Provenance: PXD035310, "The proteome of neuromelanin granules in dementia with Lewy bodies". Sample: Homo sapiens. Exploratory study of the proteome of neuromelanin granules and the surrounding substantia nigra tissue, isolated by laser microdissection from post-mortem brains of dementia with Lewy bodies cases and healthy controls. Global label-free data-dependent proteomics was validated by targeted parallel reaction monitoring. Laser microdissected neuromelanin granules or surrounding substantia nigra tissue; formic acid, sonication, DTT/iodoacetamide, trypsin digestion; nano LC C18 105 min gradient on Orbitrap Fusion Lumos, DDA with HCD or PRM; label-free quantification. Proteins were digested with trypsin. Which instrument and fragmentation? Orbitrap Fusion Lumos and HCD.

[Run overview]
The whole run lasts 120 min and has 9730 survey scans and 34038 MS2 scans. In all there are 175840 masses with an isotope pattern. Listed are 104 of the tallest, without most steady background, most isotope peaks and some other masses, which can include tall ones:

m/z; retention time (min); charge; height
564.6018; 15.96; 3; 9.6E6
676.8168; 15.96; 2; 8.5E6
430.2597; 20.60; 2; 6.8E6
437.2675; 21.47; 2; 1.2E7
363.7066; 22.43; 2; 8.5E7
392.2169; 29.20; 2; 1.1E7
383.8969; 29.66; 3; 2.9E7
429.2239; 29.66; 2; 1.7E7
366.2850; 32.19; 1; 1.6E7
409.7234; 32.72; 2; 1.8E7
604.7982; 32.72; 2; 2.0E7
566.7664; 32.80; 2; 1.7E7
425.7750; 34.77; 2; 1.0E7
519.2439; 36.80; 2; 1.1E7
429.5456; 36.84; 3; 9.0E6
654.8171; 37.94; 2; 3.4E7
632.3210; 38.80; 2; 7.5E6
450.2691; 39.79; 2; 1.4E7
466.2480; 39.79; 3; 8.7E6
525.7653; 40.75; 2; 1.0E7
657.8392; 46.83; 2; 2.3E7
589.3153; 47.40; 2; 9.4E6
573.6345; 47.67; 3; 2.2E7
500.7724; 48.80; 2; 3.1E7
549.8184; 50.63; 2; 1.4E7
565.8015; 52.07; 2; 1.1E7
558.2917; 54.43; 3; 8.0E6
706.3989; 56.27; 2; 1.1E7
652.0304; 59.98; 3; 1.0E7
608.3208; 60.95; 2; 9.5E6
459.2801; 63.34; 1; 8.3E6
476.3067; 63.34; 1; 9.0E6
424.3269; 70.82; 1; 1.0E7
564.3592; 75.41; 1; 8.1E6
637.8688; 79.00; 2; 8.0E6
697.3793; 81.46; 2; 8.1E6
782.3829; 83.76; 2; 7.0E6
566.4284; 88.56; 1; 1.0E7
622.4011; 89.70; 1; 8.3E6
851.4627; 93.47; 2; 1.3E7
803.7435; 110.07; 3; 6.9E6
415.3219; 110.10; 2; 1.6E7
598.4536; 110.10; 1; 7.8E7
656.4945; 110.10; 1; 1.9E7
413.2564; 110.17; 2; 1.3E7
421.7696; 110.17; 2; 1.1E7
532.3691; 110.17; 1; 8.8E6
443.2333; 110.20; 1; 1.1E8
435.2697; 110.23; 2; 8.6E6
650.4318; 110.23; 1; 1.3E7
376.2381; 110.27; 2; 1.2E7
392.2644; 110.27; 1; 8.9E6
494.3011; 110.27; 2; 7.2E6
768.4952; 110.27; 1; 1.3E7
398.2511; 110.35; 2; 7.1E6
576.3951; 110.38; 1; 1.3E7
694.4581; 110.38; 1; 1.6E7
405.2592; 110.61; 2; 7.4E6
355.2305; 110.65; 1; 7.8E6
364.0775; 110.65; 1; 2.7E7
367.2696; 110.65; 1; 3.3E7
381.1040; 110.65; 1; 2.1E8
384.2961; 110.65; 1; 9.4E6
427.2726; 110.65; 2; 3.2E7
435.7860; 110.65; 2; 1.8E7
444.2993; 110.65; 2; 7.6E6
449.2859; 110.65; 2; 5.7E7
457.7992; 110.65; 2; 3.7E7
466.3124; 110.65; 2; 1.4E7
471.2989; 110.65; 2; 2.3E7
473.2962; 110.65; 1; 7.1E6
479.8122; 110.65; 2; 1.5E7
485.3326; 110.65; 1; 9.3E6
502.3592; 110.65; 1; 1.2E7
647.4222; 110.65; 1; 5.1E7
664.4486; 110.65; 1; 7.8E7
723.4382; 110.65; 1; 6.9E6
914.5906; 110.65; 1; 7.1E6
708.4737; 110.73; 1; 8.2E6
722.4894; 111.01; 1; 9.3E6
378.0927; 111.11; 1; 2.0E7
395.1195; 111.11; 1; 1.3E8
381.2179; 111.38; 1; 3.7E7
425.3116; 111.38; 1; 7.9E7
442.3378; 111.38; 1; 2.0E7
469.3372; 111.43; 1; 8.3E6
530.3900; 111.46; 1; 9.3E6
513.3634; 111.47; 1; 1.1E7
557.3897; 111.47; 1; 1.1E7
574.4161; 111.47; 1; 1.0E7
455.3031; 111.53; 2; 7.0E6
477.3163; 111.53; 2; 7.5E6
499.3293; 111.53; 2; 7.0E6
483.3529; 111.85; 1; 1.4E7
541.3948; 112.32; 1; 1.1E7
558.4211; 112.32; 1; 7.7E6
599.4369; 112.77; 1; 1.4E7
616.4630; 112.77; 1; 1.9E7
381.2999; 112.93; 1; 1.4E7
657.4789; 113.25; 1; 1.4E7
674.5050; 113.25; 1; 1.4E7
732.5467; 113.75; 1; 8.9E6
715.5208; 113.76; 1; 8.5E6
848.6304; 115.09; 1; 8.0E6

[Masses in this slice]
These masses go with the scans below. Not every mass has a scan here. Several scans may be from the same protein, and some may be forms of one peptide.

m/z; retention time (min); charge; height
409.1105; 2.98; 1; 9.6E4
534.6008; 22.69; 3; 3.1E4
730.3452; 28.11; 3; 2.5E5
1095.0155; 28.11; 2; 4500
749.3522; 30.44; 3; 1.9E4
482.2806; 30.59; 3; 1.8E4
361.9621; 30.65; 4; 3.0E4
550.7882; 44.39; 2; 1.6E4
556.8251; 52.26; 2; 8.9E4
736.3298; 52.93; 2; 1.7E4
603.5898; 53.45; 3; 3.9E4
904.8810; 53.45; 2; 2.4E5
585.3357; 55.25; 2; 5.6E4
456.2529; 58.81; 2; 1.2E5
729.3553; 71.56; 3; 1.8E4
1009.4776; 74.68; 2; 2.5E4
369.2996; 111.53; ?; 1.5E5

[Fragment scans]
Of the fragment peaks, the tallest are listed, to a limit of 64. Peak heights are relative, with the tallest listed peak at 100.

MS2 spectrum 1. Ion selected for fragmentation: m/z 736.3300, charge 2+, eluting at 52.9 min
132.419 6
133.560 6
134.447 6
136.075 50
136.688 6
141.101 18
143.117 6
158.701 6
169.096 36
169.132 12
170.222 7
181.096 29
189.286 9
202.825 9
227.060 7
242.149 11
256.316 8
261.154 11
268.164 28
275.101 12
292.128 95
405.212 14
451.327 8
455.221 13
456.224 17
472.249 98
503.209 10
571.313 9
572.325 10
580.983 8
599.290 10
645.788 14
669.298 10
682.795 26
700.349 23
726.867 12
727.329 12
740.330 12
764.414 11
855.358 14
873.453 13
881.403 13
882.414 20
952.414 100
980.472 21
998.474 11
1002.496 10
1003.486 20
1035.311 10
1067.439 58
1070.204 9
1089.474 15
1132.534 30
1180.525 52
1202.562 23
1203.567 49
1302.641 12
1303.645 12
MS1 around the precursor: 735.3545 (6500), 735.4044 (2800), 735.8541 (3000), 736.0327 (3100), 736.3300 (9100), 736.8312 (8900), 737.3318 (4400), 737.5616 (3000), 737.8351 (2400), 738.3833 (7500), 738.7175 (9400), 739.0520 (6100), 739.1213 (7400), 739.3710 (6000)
Leading candidate: none found

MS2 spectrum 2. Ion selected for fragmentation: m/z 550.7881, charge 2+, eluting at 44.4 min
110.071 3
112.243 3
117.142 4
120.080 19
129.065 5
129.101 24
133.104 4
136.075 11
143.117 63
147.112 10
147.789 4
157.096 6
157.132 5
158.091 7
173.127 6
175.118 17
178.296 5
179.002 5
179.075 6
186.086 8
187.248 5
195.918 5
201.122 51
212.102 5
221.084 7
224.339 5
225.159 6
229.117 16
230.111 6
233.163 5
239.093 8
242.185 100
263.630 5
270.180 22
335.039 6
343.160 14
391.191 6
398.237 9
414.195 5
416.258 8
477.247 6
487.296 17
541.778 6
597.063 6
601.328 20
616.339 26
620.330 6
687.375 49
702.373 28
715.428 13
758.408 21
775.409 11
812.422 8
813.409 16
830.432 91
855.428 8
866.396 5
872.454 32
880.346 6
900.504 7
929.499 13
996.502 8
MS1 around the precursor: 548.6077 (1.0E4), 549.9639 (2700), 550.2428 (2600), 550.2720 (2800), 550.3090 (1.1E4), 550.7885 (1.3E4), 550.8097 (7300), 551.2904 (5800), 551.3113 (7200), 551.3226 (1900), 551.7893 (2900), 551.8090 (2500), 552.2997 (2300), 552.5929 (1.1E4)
Leading candidate: DLNAAEALQR [99%]
From: Spectrin beta chain, non-erythrocytic 2 (SPTBN2, O15020)
Explained peaks: {"158.091": "y1-NH3+", "175.118": "y1+", "201.122": "a2+", "229.117": "b2+", "343.160": "b3+", "414.195": "b4+", "416.258": "y3+", "487.296": "y4+", "541.778": "prec-H2O++", "616.339": "y5+", "687.375": "y6+", "758.408": "y7+", "855.428": "y8-NH3+", "872.454": "y8+"}

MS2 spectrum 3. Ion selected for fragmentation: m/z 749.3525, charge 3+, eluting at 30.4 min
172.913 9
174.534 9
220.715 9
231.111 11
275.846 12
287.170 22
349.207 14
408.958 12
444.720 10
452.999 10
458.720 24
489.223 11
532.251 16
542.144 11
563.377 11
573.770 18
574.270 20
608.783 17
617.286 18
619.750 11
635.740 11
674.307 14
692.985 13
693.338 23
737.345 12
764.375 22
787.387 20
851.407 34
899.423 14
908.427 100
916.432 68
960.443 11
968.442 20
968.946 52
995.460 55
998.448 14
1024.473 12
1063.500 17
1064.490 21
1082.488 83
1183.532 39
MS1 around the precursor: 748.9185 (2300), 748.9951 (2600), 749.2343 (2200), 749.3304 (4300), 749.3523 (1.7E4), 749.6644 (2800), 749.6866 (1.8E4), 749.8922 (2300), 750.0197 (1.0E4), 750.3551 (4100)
Leading candidate: (+57.02)-TKSENGLEFTSSGSANTETTK [45%]; or TK(+57.02)SENGLEFTSSGSANTETTK [20%]; or something unlisted [35%]
The fragments leave the site open.
From: Non-selective voltage-gated ion channel VDAC1 (VDAC1, P21796), if the peptide is right
Explained peaks, assuming the first: {"287.170": "b2+", "349.207": "y3+", "458.720": "b8++", "489.223": "y10-H2O++", "532.251": "b9++", "573.770": "b10-H2O++", "574.270": "b10-NH3++", "617.286": "b5+", "674.307": "b6+", "693.338": "y6+", "764.375": "y7+", "787.387": "b7+", "851.407": "y8+", "908.427": "y9+", "916.432": "b8+", "995.460": "y10+", "1063.500": "b9+", "1064.490": "y11-H2O+", "1082.488": "y11+", "1183.532": "y12+"}

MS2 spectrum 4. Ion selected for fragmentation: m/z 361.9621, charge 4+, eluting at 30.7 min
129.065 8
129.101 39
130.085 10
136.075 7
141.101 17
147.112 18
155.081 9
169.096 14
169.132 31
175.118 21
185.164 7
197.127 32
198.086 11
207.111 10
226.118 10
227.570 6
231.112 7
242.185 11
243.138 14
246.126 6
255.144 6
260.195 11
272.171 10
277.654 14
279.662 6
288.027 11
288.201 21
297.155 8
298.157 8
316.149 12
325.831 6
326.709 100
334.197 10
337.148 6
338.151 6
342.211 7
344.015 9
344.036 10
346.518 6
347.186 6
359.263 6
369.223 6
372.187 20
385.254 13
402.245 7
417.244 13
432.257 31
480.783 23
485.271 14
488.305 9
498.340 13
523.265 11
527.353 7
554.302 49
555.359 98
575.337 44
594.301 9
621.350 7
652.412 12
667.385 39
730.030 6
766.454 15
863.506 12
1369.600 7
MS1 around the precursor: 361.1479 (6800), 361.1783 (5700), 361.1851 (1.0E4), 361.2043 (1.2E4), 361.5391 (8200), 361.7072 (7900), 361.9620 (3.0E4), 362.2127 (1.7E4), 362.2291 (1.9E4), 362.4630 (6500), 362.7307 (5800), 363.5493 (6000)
Leading candidate: LKQDPPVIHELR [99%]
From: DnaJ homolog subfamily B member 4 (DNAJB4, Q9UDY4)
Explained peaks: {"175.118": "y1+", "242.185": "b2+", "243.138": "b4++", "277.654": "y4++", "288.201": "y2+", "334.197": "y5++", "372.187": "internal KQD", "417.244": "y3+", "432.257": "y7++", "480.783": "y8++", "485.271": "b4+", "554.302": "y4+", "667.385": "y5+", "766.454": "y6+", "863.506": "y7+"}

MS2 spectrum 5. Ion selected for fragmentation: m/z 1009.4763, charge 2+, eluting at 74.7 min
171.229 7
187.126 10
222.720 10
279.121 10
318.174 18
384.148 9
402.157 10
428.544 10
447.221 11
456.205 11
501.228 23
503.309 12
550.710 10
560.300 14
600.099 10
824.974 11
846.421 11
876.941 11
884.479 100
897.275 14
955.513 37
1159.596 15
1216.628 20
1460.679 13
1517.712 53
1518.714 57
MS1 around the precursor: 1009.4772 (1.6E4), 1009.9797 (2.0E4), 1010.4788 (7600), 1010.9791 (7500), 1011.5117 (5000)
Leading candidate: DATNVGDEGGFAPNILENK(+57.02) [45%]; or DATNVGDEGGFAPNILE(+57.02)NK [20%]; or something unlisted [35%]
The fragments leave the site open.
From: Alpha-enolase (ENO1, P06733), if the peptide is right
Explained peaks, assuming the first: {"318.174": "y2+", "384.148": "b4-H2O+", "402.157": "b4+", "447.221": "y3+", "501.228": "b5+", "560.300": "y4+", "884.479": "y7+", "955.513": "y8+", "1159.596": "y10+", "1216.628": "y11+", "1460.679": "y13+", "1517.712": "y14+", "1518.714": "y14+ iso1"}

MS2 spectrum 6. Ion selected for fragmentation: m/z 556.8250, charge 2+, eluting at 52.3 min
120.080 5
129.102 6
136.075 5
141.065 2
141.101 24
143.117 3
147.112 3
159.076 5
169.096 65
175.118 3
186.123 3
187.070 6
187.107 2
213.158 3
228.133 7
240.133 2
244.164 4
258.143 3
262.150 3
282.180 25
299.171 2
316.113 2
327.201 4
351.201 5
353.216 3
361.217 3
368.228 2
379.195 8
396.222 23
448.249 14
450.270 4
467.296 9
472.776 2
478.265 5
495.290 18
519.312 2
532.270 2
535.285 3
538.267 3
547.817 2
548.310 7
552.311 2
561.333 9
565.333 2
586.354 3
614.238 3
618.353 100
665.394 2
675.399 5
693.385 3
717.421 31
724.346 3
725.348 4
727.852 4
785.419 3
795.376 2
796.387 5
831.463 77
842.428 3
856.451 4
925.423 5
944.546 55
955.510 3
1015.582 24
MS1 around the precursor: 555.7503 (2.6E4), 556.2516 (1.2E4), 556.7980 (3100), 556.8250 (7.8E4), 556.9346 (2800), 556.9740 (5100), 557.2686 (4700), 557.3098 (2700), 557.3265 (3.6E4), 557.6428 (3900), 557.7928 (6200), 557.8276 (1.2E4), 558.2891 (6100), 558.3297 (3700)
Leading candidate: PAINVGLSVSR [90%]
From: ATP synthase F(1) complex subunit alpha, mitochondrial (ATP5F1A, P25705)
Explained peaks: {"141.101": "a2+", "169.096": "b2+", "175.118": "y1+", "187.107": "internal SV", "228.133": "internal IN", "240.133": "internal GLS-H2O", "258.143": "internal GLS", "262.150": "y2+", "282.180": "b3+", "299.171": "internal AIN", "327.201": "internal INV", "361.217": "y3+", "368.228": "a4+", "379.195": "b4-NH3+", "396.222": "b4+", "448.249": "y4+", "467.296": "a5+", "472.776": "y9++", "478.265": "b5-NH3+", "495.290": "b5+", "535.285": "b6-NH3+", "547.817": "prec-H2O++", "548.310": "prec-NH3++", "552.311": "b6+", "561.333": "y5+", "618.353": "y6+", "665.394": "b7+", "717.421": "y7+", "831.463": "y8+", "944.546": "y9+", "1015.582": "y10+"}

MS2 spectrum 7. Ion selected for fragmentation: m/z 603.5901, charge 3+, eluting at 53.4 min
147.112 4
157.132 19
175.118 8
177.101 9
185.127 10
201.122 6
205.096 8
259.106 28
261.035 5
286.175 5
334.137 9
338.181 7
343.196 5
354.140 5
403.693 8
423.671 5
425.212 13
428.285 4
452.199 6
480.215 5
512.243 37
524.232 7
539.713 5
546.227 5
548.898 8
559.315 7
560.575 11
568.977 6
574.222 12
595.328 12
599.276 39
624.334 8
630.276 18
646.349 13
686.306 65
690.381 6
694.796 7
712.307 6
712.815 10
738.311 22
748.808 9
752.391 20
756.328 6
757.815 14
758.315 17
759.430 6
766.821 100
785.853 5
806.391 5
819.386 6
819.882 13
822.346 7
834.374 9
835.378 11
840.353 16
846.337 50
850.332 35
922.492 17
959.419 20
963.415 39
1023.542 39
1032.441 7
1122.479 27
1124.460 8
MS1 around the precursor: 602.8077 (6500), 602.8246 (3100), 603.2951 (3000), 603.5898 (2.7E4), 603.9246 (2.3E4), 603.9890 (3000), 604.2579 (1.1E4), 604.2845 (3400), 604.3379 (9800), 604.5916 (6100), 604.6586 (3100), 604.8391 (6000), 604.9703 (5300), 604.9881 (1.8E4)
Leading candidate: (+42.01)-SFGSEHYLC(+57.02)SSSSYR [99%]
From: Alpha-internexin (INA, Q16352)
Explained peaks: {"175.118": "y1+", "177.101": "internal FG-CO", "205.096": "internal FG", "259.106": "b2-H2O+", "334.137": "b3+", "338.181": "y2+", "354.140": "internal SEH", "423.671": "y7++", "425.212": "y3+", "480.215": "y8++", "512.243": "y4+", "560.575": "y14+++", "599.276": "y5+", "630.276": "y10++", "686.306": "y6+", "694.796": "y11++", "738.311": "y12++", "757.815": "y13-H2O++", "758.315": "y13-NH3++", "766.821": "y13++", "840.353": "y14++", "846.337": "y7+", "850.332": "b7+", "959.419": "y8+", "963.415": "b8+", "1122.479": "y9+"}

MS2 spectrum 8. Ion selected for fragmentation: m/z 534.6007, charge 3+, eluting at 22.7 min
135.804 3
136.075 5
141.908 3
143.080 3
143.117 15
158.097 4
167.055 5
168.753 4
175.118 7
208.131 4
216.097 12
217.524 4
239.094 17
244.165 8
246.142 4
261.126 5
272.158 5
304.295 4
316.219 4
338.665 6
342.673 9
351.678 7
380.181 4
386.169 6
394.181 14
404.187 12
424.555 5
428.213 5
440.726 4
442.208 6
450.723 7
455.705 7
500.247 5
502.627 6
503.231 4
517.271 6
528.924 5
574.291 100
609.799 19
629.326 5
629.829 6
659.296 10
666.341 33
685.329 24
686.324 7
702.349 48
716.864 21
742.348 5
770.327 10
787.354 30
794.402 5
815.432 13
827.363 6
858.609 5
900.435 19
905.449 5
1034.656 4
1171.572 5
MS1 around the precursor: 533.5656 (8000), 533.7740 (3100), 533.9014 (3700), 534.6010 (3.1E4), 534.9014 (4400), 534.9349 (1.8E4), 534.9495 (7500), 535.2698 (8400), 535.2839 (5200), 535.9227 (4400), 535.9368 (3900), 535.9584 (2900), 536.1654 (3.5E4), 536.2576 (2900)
Leading candidate: TNEK(+57.02)EQLQGLNDR [40%]; or TNEKE(+57.02)QLQGLNDR [30%]; or something unlisted [30%]
The fragments leave the site open.
From: Alpha-internexin (INA, Q16352), if the peptide is right
Explained peaks, assuming the first: {"175.118": "y1+", "216.097": "b2+", "342.673": "y6-H2O++", "351.678": "y6++", "394.181": "b6++", "404.187": "y3+", "442.208": "b7-NH3++", "450.723": "b7++", "500.247": "y4-NH3+", "517.271": "y4+", "528.924": "prec-NH3+++", "574.291": "y5+", "629.326": "y10++", "629.829": "y10++ iso1", "659.296": "b5+", "685.329": "y6-NH3+", "702.349": "y6+", "770.327": "b6-NH3+", "787.354": "b6+", "815.432": "y7+", "900.435": "b7+"}

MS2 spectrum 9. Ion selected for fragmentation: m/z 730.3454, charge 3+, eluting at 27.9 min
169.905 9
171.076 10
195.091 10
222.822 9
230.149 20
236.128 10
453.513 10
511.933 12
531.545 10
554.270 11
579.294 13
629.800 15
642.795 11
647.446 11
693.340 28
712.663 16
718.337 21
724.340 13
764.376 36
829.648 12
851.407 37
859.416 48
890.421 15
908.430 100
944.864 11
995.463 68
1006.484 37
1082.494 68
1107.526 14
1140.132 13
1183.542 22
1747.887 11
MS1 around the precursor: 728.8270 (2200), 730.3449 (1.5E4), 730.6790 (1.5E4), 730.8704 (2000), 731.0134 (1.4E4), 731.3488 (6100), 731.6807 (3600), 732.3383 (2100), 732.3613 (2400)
Leading candidate: TKSENGLEFTSSGSANTETTK [99%]
From: Non-selective voltage-gated ion channel VDAC1 (VDAC1, P21796)
Explained peaks: {"230.149": "b2+", "554.270": "b10++", "579.294": "y5+", "693.340": "y6+", "724.340": "prec-H2O+++", "764.376": "y7+", "851.407": "y8+", "859.416": "b8+", "890.421": "y9-H2O+", "908.430": "y9+", "995.463": "y10+", "1006.484": "b9+", "1082.494": "y11+", "1107.526": "b10+", "1183.542": "y12+"}

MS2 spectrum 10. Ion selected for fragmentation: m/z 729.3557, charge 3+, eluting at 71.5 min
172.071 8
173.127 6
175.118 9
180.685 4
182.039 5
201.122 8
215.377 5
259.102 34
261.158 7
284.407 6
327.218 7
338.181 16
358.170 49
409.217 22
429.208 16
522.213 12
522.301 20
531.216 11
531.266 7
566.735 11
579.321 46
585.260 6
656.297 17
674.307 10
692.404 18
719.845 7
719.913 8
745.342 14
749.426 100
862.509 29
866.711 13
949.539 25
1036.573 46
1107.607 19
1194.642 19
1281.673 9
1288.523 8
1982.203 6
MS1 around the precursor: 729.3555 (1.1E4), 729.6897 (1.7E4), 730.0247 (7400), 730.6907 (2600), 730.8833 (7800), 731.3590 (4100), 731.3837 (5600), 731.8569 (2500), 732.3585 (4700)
Leading candidate: (+57.02)-SNVASSAAC(+57.02)SSASSLGLGLAYR [75%]; or something unlisted [25%]
From: Alpha-internexin (INA, Q16352), if the peptide is right
Explained peaks: {"173.127": "internal SL-CO", "175.118": "y1+", "201.122": "internal SL", "259.102": "b2+", "338.181": "y2+", "358.170": "b3+", "409.217": "y3+", "429.208": "b4+", "522.301": "y4+", "579.321": "y5+", "585.260": "b6-H2O+", "656.297": "b7-H2O+", "674.307": "b7+", "692.404": "y6+", "745.342": "b8+", "749.426": "y7+", "862.509": "y8+", "949.539": "y9+", "1036.573": "y10+", "1107.607": "y11+", "1194.642": "y12+", "1281.673": "y13+"}

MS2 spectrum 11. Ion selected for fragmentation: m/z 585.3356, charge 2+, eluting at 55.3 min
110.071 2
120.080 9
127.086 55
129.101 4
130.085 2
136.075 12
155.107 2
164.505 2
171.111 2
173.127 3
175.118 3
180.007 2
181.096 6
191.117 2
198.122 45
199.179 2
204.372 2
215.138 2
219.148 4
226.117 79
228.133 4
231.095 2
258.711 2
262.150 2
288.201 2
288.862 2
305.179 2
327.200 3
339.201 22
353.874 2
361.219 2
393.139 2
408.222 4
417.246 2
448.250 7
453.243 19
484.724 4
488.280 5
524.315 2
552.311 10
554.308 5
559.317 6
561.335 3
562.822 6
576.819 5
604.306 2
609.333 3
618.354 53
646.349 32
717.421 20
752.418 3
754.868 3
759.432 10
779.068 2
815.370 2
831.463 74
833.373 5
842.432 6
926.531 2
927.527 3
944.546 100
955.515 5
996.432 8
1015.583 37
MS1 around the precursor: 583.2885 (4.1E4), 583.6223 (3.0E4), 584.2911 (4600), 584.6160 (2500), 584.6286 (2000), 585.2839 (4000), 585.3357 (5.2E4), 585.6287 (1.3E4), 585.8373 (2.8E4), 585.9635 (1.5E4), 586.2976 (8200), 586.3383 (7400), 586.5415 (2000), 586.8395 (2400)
Leading candidate: no peptide assigned

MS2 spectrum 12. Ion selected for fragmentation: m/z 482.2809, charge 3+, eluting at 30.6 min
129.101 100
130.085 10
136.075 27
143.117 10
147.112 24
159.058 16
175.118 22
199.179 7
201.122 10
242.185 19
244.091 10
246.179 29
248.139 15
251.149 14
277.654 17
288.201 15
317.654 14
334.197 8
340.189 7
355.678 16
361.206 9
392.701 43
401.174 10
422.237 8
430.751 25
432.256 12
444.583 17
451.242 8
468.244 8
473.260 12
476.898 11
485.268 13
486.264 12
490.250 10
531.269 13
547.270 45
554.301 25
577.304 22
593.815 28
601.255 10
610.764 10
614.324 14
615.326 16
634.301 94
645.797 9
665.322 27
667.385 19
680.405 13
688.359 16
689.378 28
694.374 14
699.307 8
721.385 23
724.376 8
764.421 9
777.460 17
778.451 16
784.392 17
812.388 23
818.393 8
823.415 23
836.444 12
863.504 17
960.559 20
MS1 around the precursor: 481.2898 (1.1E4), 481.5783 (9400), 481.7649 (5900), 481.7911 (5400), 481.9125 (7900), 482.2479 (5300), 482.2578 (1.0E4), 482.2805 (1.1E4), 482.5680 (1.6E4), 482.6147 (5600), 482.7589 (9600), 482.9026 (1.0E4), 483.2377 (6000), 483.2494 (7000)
The same neutral mass as scan 4, in a different charge state and at about the same time. Recurring here: scan 4's y1+, y2+, y4+, y4++, y5+, y5++, y7+ and y7++.
Leading candidate: LKQDPPVIHELR [99%]
From: DnaJ homolog subfamily B member 4 (DNAJB4, Q9UDY4)
Explained peaks: {"175.118": "y1+", "242.185": "b2+", "277.654": "y4++", "288.201": "y2+", "334.197": "y5++", "340.189": "b6++", "432.256": "y7++", "444.583": "y11+++", "468.244": "b4-NH3+", "485.268": "b4+", "554.301": "y4+", "593.815": "y10-NH3++", "667.385": "y5+", "863.504": "y7+", "960.559": "y8+"}

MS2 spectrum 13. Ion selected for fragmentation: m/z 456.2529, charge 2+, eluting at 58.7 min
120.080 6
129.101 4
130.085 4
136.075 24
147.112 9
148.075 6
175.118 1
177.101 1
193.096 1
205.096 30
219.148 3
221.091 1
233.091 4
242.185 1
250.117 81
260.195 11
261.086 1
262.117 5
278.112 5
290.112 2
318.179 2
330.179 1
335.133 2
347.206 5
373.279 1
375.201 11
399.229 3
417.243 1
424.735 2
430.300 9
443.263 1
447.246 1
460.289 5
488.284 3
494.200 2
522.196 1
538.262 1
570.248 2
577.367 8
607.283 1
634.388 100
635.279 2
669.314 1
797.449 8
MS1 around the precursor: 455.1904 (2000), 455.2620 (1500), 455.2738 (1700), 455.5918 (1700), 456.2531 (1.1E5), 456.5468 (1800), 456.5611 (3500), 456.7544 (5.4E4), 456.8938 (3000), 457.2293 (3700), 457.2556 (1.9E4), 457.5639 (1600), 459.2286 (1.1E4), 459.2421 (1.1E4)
Leading candidate: (+57.02)-GYGFGLIK [75%]; or something unlisted [25%]
From: Non-selective voltage-gated ion channel VDAC1 (VDAC1, P21796), if the peptide is right
Explained peaks: {"120.080": "imm F", "129.101": "y1-H2O+", "130.085": "y1-NH3+", "136.075": "imm Y", "147.112": "y1+", "177.101": "internal GF-CO", "193.096": "internal YG-CO", "205.096": "internal GF", "221.091": "internal YG", "242.185": "y2-H2O+", "250.117": "a2+", "260.195": "y2+", "262.117": "internal GFG", "278.112": "b2+", "318.179": "internal FGL", "335.133": "b3+", "373.279": "y3+", "375.201": "internal GFGL", "399.229": "y7++", "430.300": "y4+", "447.246": "prec-H2O++", "577.367": "y5+", "634.388": "y6+", "797.449": "y7+"}

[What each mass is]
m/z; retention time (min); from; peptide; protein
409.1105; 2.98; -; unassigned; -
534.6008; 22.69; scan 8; TNEK(+57.02)EQLQGLNDR (only a guess); INA, if the peptide is right
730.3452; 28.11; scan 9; TKSENGLEFTSSGSANTETTK; VDAC1
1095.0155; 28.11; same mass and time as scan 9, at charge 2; TKSENGLEFTSSGSANTETTK; VDAC1
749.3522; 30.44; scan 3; (+57.02)-TKSENGLEFTSSGSANTETTK (only a guess); VDAC1, if the peptide is right
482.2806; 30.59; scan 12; LKQDPPVIHELR; DNAJB4
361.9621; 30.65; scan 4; LKQDPPVIHELR; DNAJB4
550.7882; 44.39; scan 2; DLNAAEALQR; SPTBN2
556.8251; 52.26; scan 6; PAINVGLSVSR; ATP5F1A
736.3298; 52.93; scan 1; unassigned; -
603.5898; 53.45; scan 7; (+42.01)-SFGSEHYLC(+57.02)SSSSYR; INA
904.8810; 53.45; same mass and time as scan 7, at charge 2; (+42.01)-SFGSEHYLC(+57.02)SSSSYR; INA
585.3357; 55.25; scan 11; unassigned; -
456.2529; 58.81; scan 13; (+57.02)-GYGFGLIK (uncertain); VDAC1, if the peptide is right
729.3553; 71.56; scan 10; (+57.02)-SNVASSAAC(+57.02)SSASSLGLGLAYR (uncertain); INA, if the peptide is right
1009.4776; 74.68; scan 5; DATNVGDEGGFAPNILENK(+57.02) (only a guess); ENO1, if the peptide is right
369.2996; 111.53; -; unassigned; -